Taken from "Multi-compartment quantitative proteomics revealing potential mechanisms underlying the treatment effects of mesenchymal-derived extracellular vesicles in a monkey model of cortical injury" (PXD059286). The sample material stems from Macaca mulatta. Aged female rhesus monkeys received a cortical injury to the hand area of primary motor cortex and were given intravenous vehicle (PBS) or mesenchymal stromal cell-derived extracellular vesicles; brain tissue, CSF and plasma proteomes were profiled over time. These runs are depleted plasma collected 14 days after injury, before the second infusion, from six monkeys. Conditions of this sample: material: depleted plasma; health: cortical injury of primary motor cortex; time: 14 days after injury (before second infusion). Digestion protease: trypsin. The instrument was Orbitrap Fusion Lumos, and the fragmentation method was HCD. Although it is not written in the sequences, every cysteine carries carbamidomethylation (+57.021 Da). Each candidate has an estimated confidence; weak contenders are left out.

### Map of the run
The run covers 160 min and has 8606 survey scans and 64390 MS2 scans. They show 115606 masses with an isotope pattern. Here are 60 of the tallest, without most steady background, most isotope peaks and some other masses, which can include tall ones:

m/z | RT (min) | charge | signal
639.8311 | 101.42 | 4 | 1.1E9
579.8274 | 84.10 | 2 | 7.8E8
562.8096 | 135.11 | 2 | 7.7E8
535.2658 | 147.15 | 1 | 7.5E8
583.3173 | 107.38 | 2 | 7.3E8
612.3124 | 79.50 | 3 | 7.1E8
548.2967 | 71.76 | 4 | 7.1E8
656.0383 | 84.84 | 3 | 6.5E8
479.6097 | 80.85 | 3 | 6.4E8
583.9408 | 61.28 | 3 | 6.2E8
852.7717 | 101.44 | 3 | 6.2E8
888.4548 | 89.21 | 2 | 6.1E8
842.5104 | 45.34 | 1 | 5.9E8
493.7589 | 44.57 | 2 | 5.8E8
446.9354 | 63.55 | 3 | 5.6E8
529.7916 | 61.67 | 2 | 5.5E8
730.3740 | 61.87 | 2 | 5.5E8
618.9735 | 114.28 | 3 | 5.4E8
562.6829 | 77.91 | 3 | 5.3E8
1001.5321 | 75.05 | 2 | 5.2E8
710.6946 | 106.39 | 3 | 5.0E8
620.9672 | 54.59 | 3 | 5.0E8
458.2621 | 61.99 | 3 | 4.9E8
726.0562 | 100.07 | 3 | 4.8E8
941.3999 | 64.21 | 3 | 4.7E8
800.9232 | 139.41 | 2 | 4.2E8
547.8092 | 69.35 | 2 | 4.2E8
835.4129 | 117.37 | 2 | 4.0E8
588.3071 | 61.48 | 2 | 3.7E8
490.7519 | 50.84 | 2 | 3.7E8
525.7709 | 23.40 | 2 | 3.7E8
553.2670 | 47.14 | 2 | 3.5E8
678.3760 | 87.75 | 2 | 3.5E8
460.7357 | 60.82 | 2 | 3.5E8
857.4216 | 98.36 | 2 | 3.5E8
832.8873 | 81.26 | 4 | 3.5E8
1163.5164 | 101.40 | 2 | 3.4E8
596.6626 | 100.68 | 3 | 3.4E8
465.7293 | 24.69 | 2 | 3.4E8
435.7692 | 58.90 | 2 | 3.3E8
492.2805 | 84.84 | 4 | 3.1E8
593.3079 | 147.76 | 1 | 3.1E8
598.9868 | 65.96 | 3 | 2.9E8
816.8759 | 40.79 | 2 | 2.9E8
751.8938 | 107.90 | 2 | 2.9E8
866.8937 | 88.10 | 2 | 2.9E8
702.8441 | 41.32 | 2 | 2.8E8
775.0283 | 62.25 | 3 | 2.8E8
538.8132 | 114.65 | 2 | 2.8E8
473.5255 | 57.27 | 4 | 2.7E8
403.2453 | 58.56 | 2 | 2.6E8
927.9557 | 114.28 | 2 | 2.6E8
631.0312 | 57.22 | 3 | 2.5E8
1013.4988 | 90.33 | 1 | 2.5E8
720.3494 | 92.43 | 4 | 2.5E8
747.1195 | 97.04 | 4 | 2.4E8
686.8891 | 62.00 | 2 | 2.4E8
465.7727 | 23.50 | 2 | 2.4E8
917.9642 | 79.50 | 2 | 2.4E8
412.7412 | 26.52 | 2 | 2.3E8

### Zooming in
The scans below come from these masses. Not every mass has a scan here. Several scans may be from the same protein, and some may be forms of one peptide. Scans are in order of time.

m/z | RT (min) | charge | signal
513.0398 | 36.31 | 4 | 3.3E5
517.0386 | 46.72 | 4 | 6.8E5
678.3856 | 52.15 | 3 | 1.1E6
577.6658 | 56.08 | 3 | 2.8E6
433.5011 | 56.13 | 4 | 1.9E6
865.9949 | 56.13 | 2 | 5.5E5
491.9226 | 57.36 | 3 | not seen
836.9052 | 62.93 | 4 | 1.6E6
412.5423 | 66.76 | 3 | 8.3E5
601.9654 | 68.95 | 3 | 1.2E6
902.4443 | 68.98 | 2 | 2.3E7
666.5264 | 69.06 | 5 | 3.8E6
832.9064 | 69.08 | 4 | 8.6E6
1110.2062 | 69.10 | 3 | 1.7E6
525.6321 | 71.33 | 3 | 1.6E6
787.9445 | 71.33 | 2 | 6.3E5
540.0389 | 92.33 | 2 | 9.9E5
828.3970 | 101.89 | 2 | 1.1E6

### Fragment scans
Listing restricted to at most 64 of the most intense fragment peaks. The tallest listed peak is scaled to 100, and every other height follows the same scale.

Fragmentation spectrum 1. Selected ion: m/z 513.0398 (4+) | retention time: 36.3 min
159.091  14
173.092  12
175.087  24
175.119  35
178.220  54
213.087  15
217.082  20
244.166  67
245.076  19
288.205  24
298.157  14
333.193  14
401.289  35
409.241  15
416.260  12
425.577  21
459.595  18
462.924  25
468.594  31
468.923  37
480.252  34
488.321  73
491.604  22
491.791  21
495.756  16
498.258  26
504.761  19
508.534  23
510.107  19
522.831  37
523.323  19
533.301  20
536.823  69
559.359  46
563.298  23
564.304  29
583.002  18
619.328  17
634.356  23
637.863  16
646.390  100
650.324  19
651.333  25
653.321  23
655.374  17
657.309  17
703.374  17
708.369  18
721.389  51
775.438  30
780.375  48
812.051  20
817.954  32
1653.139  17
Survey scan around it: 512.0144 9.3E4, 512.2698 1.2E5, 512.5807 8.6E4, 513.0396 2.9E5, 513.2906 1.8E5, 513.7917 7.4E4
Suggested sequence: SSKIIHRIHW(ox)ESASLLR - likely
Protein: Complement C3 (C3, H9EXI6), if the peptide is right
Ion assignments: y6 646.390; y4 488.321; b9++ 536.823; y5 559.359; y1 175.119; y3 401.289; y8-H2O++ 480.252; b11+++ 468.594; y7 775.438; y2 288.205; precursor-H2O++++ 508.534; b10+++ 425.577; y14+++ 583.002; b10++ 637.863; imm. W 159.091

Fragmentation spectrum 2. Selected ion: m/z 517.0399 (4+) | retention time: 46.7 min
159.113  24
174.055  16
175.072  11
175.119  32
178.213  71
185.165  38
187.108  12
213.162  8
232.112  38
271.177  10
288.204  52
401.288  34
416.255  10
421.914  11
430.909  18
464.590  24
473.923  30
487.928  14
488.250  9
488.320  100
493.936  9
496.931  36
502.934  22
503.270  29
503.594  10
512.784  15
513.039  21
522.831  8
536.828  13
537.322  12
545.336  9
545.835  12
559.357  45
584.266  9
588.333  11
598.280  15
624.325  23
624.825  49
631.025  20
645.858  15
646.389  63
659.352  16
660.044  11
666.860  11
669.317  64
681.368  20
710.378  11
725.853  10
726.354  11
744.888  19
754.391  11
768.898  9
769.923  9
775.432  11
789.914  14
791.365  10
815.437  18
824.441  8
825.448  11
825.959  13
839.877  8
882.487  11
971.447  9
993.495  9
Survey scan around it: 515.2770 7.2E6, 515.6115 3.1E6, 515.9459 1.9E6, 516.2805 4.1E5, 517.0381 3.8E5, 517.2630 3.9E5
Suggested sequence: SSKIIHRIHW(diox)ESASLLR - probable
Protein: Complement C3 (C3, H9EXI6)
Ion assignments: y4 488.320; y6 646.389; y2 288.204; y5 559.357; y3 401.288; y1 175.119; b11+++ 473.923; b12+++ iso1 503.270; b12+++ 502.934; precursor-NH3++++ iso1 513.039; y15+++ 631.025; b12-H2O++ 744.888; b10+++ 430.909; precursor-NH3++++ 512.784; b10++ 645.858; b9++ 536.828; b11++ 710.378; y14+++ 588.333; b2 175.072; y16+++ 660.044; y13++ 825.448; y7 775.432; b4 416.255; y2-NH3 271.177; y8-H2O++ 488.250; y8 993.495; y12++ 768.898

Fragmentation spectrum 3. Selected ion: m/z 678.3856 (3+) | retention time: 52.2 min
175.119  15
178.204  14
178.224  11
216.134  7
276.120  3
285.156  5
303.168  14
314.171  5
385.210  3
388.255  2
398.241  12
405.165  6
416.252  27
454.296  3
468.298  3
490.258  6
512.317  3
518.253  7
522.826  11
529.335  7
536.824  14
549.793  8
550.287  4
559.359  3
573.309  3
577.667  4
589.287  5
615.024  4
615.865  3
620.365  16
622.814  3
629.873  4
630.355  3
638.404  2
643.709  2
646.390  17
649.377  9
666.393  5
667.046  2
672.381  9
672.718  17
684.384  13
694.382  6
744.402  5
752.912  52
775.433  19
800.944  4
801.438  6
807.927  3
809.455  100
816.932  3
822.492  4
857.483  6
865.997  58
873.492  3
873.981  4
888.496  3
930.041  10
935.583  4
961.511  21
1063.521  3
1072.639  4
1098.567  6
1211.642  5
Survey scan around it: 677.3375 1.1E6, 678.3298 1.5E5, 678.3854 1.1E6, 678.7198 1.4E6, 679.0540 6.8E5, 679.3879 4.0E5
Against scan 2, this peptide measures about 32.00 Da lighter. Shared peaks include that scan's b4, b9++, y1, y5, y6 and y7. Moved by the same mass, divided by the ion's charge: that scan's b11++ to 694.382, y8 to 961.511, y12++ to 752.912, y13++ to 809.455, y14+++ to 577.667.
Suggested sequence: SSKIIHRIHWESASLLR - confident
Protein: Complement C3 (C3, H9EXI6)
Ion assignments: y13++ 809.455; y14++ 865.997; y12++ 752.912; b4 416.252; y8 961.511; y7 775.433; y6 646.390; precursor-NH3+++ 672.718; y15+++ 620.365; y1 175.119; b9++ 536.824; b3 303.168; y11++ 684.384; b4-H2O 398.241; y15++ 930.041; b6-NH3 649.377; precursor-H2O+++ 672.381; y9++ 549.793; SK internal 216.134; b5 529.335; b11++ 694.382; y9 1098.567; y14-NH3++ 857.483; y13-NH3++ iso1 801.438; b6 666.393; b3-H2O 285.156; y12-NH3++ 744.402; y10 1211.642; y14+++ 577.667; y13-NH3++ 800.944; b9 1072.639; b8 935.583; b7 822.492; b14-H2O++ 807.927; b8++ 468.298; y5 559.359; b14++ 816.932; b5-NH3 512.317; a6 638.404; a4 388.255

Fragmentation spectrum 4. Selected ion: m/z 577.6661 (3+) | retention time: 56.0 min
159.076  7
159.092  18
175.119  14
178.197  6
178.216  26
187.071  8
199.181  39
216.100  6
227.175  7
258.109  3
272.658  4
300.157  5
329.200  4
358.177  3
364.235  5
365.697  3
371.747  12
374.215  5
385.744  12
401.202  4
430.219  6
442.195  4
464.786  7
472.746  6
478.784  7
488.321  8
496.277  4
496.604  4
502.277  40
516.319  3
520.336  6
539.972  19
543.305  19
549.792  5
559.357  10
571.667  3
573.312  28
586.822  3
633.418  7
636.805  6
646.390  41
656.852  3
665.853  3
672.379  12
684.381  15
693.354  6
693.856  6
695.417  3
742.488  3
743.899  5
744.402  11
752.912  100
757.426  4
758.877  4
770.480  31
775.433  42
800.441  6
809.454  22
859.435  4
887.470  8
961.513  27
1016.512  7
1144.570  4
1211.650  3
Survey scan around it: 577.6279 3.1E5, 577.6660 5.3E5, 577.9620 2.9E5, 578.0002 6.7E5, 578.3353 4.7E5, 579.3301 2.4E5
Relative to scan 3, the neutral mass is about 302.16 Da lighter. The peaks in common include that scan's y6, y7, y8, y9++, y10, y11++, y12++ and y13++. Moved by the same mass: that scan's b5 to 227.175 (b2 here), b6 to 364.235 (b3 here), b7 to 520.336 (b4 here), b8 to 633.418 (b5 here), b9 to 770.480 (b6 here).
Suggested sequence: IIHRIHWESASLLR - confident
Protein: Complement C3 (C3, H9EXI6)
Ion assignments: y12++ 752.912; y7 775.433; y6 646.390; a2 199.181; b6 770.480; y8 961.513; y13++ 809.454; y13+++ 539.972; b8++ 543.305; imm. W 159.092; y11++ 684.381; y1 175.119; b6++ 385.744; y12-NH3++ 744.402; y5 559.357; y4 488.321; b2 227.175; SA internal 159.076; b7++ 478.784; b5 633.418; y13-H2O++ 800.441; b4 520.336; y8-NH3++ 472.746; b3 364.235; y9++ 549.792; y7-H2O 757.426; y10 1211.650; b9++ 586.822; b11-H2O++ 656.852; precursor-H2O+++ 571.667; a6 742.488; b11++ 665.853
Likely interfering peptide: DALTSVQESQVAQQAR (3+, m/z 577.63): b2 187.071; b3 300.157; y3 374.215; b4 401.202; y4 502.277; y5 573.312; y6 672.379; y8 887.470; y9 1016.512; y10 1144.570

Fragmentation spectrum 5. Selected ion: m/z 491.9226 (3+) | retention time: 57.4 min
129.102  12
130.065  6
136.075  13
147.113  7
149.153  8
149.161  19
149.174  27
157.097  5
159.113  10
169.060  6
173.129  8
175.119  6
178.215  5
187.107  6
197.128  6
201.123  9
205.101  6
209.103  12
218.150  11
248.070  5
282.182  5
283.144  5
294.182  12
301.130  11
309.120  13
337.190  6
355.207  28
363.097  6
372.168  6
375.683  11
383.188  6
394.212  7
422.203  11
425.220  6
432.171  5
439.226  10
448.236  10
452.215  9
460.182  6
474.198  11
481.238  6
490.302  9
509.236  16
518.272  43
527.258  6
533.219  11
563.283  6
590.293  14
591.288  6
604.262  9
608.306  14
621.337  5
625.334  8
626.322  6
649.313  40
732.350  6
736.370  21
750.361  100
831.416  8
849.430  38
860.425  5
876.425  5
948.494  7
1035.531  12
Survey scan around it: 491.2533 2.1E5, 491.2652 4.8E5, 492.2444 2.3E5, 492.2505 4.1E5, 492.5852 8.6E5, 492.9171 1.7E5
Suggested sequence: GQGT(-h2o)LSVVTMYHAK - likely / QGGT(-h2o)LSVVTMYHAK - unlikely
Protein: Complement C3 (C3, H9EXI6), if the peptide is right
Ion assignments (top candidate): y6 750.361; y4 518.272; y5 649.313; y7 849.430; y3 355.207; b6-NH3 509.236; b7-NH3 608.306; imm. Y 136.075; b4-NH3 309.120; y1-H2O 129.102; y9 1035.531; HA internal 209.103; y2 218.150; y6++ 375.683; TMYH internal 533.219; b5-NH3 422.203; YH internal 301.130; SV-CO internal 159.113; b5 439.226; y2-NH3 201.123; b7 625.334; y7-H2O 831.416; y8 948.494; y1 147.113; y6-H2O 732.350; SV internal 187.107; y7++ 425.220; YHA internal 372.168; b2-NH3 169.060; T(-h2o)L internal 197.128; MYH internal 432.171

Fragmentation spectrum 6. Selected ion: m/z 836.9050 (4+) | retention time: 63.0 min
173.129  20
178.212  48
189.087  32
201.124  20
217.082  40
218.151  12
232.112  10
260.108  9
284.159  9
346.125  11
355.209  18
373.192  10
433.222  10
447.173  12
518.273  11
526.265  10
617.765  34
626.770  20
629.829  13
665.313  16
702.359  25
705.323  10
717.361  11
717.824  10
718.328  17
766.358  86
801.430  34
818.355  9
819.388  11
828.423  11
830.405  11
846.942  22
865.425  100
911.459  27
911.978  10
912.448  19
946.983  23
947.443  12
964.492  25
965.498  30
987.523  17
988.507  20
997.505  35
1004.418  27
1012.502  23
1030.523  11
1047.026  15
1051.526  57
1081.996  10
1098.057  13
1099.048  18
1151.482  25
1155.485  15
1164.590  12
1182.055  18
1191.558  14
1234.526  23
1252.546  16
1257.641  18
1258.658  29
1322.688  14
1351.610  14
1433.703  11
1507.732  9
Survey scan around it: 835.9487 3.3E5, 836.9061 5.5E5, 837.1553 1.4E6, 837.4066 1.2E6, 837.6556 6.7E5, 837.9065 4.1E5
Suggested sequence: SEETKENEGFTVTAEGKGQGTLSVVTM(ox)YHAK - confident
Protein: Complement C3 (C3, H9EXI6)
Ion assignments: y7 865.425; y6 766.358; y9 1051.526; b2 217.082; y19++ 997.505; y7-CH4SO 801.430; b11-H2O++ 617.765; a2 189.087; y8 iso1 965.498; y17++ 911.459; b9 1004.418; y6-CH4SO 702.359; y8 964.492; b10 1151.482; y18++ 946.983; b11-H2O 1234.526; y16++ 846.942; y2-NH3 201.124; b11++ 626.770; y19-H2O++ 988.507; b23-H2O++ 1182.055; y3 355.209; y9-CH4SO 987.523; b13-H2O++ iso1 718.328; b11 1252.546; y5 665.313; y12 1322.688; b12 1351.610; b4 447.173; y2 218.151; y13-NH3++ 717.361; b3 346.125; y13-NH3 1433.703; y4 518.273; b21-H2O++ 1081.996; b13-H2O++ 717.824; y9++ 526.265; b7 818.355

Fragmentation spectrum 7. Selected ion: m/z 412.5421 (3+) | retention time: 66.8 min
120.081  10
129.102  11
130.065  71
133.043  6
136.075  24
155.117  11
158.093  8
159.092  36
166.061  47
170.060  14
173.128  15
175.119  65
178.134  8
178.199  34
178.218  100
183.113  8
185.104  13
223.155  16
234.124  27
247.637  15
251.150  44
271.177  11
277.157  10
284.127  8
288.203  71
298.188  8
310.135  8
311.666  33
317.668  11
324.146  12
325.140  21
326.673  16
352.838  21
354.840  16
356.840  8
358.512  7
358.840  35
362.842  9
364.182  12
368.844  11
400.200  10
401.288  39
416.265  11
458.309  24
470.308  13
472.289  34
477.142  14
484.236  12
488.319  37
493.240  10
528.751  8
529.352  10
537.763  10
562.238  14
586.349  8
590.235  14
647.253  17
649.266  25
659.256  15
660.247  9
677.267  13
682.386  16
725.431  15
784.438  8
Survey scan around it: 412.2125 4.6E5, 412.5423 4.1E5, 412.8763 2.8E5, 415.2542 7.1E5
Against scan 2, the neutral mass is about 829.53 Da lighter. Recurring here: scan 2's y1, y2, y3 and y4.
Suggested sequence: IHWESASLLR, carrying an aluminium ion in place of three protons (+23.958 Da) at an undetermined site - probable
Protein: Complement C3 (C3, H9EXI6)
Ion assignments: y2 288.203; y1 175.119; b2 251.150; y3 401.288; y4 488.319; imm. W 159.092; a5 649.266; a2 223.155; b5-H2O 659.256; a4 562.238; b4 590.235; b5 677.267; y4-H2O 470.308; y8-H2O++ 484.236; y2-NH3 271.177; y8++ 493.240; y7++ 400.200; y1-NH3 158.093

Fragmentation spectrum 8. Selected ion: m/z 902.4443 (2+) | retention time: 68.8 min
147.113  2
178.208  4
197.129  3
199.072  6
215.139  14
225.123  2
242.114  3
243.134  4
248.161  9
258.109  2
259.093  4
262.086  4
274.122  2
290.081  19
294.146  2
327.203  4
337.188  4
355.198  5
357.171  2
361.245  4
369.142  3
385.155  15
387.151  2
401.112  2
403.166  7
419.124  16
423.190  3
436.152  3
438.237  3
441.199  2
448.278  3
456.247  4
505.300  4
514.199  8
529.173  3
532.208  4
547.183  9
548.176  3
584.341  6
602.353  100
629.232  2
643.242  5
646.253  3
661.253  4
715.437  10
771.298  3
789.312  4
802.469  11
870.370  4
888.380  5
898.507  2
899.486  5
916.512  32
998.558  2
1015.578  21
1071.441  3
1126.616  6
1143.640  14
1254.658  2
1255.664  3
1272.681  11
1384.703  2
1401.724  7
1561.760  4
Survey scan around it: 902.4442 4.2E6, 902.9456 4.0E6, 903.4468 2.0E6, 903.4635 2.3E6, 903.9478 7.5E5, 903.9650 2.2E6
Suggested sequence: EICEEQVNSLPGSITK - confident
Protein: Complement C3 (C3, H9EXI6)
Ion assignments: y6 602.353; y9 916.512; y10 1015.578; CE internal 290.081; CEE internal 419.124; b3-H2O 385.155; a2 215.139; y11 1143.640; y8 802.469; y12 1272.681; y7 715.437; y2 248.161; CEEQ internal 547.183; b4-H2O 514.199; y13 1401.724; b3 403.166; y6-H2O 584.341; y11-NH3 1126.616; b5-H2O 643.242; SLPG internal 355.198; b7 888.380; y9-NH3 899.486; b4 532.208; b7-H2O 870.370; y3 361.245; y5 505.300; CE-CO internal 262.086; PGSIT internal 456.247; y14 1561.760; b5 661.253; b2 243.134; EE internal 259.093; b6 789.312; y4 448.278; y12-NH3 1255.664; PGS internal 242.114; EEQ-H2O internal 369.142; b9-H2O 1071.441; b6-H2O 771.298; y1 147.113; EEQ internal 387.151; y13-NH3 1384.703; b2-H2O 225.123; CEE-H2O internal 401.112; y10-NH3 998.558; y9-H2O 898.507; EQ internal 258.109; IC internal 274.122

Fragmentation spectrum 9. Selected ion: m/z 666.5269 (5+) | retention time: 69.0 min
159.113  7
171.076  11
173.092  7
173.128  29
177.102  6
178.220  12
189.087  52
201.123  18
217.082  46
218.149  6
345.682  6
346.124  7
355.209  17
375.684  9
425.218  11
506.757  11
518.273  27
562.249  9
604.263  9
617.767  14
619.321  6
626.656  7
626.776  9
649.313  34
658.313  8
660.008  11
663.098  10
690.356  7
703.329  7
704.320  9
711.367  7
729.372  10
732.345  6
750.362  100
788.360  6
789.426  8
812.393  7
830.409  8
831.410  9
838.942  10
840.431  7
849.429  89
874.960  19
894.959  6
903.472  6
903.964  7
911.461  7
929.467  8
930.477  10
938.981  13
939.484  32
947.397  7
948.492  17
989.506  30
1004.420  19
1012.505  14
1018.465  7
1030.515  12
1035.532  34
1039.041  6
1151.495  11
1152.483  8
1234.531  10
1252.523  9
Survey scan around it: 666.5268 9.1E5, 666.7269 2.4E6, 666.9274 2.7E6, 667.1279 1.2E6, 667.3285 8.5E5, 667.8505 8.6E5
Relative to scan 6, the neutral mass is about 15.99 Da lighter. Shared peaks include that scan's b3, b9, b10, b11, b11++, y2, y3 and y4. Shifted by that mass: scan 6's y5 to 649.313, y6 to 750.362, y7 to 849.429, y8 to 948.492, y9 to 1035.532.
Suggested sequence: SEETKENEGFTVTAEGKGQGTLSVVTMYHAK - confident
Protein: Complement C3 (C3, H9EXI6)
Ion assignments: y6 750.362; y7 849.429; a2 189.087; b2 217.082; y5 649.313; y9 1035.532; y19++ 989.506; y4 518.273; b9 1004.420; y2-NH3 201.123; y8 948.492; y3 355.209; b11-H2O++ 617.767; y18++ 938.981; b10 1151.495; y19+++ 660.008; y7++ 425.218; b11-H2O 1234.531; y16++ 838.942; y8-H2O 930.477; y6++ 375.684; b11 1252.523; y7-H2O 831.410; b11++ 626.776; b8 947.397; TA internal 173.092; b3 346.124; y2 218.149; y17-NH3++ 894.959; y20++ 1039.041; y17++ 903.472; y6-H2O 732.345

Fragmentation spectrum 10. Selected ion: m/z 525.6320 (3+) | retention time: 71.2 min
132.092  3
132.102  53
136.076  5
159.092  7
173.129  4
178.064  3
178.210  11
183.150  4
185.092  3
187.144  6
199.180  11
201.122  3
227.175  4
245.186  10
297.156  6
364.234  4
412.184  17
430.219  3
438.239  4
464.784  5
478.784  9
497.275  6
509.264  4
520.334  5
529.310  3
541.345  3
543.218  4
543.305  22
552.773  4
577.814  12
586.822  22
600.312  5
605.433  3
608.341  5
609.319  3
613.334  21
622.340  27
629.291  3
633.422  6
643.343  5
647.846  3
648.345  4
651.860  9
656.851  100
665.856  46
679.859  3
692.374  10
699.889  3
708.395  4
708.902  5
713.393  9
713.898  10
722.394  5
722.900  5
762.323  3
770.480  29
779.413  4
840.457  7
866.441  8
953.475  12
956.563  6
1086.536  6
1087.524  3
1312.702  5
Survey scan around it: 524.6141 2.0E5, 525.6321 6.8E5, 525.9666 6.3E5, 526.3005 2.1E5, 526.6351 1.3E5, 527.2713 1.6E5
Against scan 4, this peptide measures about 156.10 Da lighter. Recurring here: scan 4's b3, b4, b5, b6, b7++, b8++, b9++ and b11++.
Suggested sequence: IIHRIHWESASLL - confident
Protein: Complement C3 (C3, H9EXI6)
Ion assignments: b11-H2O++ 656.851; y1 132.102; b11++ 665.856; b6 770.480; b10++ 622.340; b8++ 543.305; b9++ 586.822; b10-H2O++ 613.334; b9-H2O++ 577.814; a2 199.180; b12-H2O++ iso1 713.898; y2 245.186; b12-H2O++ 713.393; b7++ 478.784; imm. W 159.092; b7 956.563; b5 633.422; b4 520.334; b12++ iso1 722.900; b12++ 722.394; b11-H2O 1312.702; b3 364.234; SL-CO internal 173.129; b2 227.175; SL internal 201.122

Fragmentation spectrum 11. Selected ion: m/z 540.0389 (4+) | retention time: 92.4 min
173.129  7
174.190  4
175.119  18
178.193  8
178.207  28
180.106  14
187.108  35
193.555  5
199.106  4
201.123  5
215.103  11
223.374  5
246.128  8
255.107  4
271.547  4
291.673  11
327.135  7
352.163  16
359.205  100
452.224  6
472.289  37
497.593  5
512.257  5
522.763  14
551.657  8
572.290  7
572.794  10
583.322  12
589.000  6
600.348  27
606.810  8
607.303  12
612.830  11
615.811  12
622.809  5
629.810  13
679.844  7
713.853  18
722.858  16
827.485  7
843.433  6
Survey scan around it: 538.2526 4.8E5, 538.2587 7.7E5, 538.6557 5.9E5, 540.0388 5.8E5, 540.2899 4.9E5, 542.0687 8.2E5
Suggested sequence: DVPD(-h2o)HKELNLDVSIQLPSR - unlikely / DVPD(-h2o)HKELNLDVSLQLPSR - unlikely / DVPDHKELNLD(-h2o)VSIQLPSR - unlikely
Protein: Complement C3 (C3, H9EXI6), if the peptide is right
Ion assignments (top candidate): y3 359.205; y4 472.289; a2 187.108; y5 600.348; b13-H2O++ 713.853; y1 175.119; b13++ 722.858; y3++ 180.106; b11++ 629.810; y5-NH3 583.322; y11-NH3++ 612.830; b2 215.103; y5-H2O++ 291.673; b10++ iso1 572.794; SI-CO internal 173.129; b10++ 572.290; b15++ 843.433; SI internal 201.123

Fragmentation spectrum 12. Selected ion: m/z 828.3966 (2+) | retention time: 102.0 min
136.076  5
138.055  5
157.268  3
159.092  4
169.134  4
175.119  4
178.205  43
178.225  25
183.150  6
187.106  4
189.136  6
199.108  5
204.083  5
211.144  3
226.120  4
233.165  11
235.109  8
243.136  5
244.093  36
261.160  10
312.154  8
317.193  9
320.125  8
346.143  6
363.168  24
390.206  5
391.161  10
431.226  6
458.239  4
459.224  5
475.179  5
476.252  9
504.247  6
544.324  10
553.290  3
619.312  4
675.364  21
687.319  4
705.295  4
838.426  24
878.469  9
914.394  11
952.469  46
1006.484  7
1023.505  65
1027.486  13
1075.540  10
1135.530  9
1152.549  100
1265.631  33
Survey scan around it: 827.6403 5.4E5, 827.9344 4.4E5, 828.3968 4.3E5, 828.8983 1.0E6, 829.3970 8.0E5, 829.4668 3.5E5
Suggested sequence: AGDFLEANYMNLQR(me) - probable
Protein: Complement C3 (C3, H9EXI6)
Ion assignments: y9 1152.549; y8 1023.505; y7 952.469; b3 244.093; y10 1265.631; y6 838.426; a4 363.168; y5 675.364; FL-CO internal 233.165; y4 544.324; FL internal 261.160; b4 391.161; a5 476.252; y2 317.193; y9-NH3 1135.530; GDF internal 320.125; y8-NH3 1006.484; y1 189.136; b5 504.247; FLE internal 390.206; LE internal 243.136; imm. Y 136.076

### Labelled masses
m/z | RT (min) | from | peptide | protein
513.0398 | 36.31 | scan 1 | SSKIIHRIHW(ox)ESASLLR (uncertain) | Complement C3 (H9EXI6), if the peptide is right
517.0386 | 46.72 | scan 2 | SSKIIHRIHW(diox)ESASLLR | Complement C3 (H9EXI6)
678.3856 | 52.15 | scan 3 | SSKIIHRIHWESASLLR | Complement C3 (H9EXI6)
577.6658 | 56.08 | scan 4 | IIHRIHWESASLLR | Complement C3 (H9EXI6)
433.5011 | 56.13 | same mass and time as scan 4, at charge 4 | IIHRIHWESASLLR | Complement C3 (H9EXI6)
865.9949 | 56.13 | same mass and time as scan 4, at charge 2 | IIHRIHWESASLLR | Complement C3 (H9EXI6)
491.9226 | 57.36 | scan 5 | GQGT(-h2o)LSVVTMYHAK (uncertain) | Complement C3 (H9EXI6), if the peptide is right
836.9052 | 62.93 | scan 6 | SEETKENEGFTVTAEGKGQGTLSVVTM(ox)YHAK | Complement C3 (H9EXI6)
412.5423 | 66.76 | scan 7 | IHWESASLLR plus an aluminium ion in place of three protons (+23.958 Da), site not determined | Complement C3 (H9EXI6)
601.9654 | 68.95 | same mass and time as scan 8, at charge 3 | EICEEQVNSLPGSITK | Complement C3 (H9EXI6)
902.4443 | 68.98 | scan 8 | EICEEQVNSLPGSITK | Complement C3 (H9EXI6)
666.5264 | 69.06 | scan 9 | SEETKENEGFTVTAEGKGQGTLSVVTMYHAK | Complement C3 (H9EXI6)
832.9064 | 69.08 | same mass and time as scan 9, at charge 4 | SEETKENEGFTVTAEGKGQGTLSVVTMYHAK | Complement C3 (H9EXI6)
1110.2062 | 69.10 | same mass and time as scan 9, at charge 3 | SEETKENEGFTVTAEGKGQGTLSVVTMYHAK | Complement C3 (H9EXI6)
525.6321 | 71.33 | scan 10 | IIHRIHWESASLL | Complement C3 (H9EXI6)
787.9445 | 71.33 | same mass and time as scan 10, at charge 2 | IIHRIHWESASLL | Complement C3 (H9EXI6)
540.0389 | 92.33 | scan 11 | DVPD(-h2o)HKELNLDVSIQLPSR (only a guess) | Complement C3 (H9EXI6), if the peptide is right
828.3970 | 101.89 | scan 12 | AGDFLEANYMNLQR(me) | Complement C3 (H9EXI6)

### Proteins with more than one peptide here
- Scans 2, 3, 4, 6, 7, 8, 9, 10 and 12: 7 peptides of Complement C3 (C3, H9EXI6). These scans cover residues 1156-1185 and 1304-1351 of its 1663 residues. Scans 1, 5 and 11 may belong here too.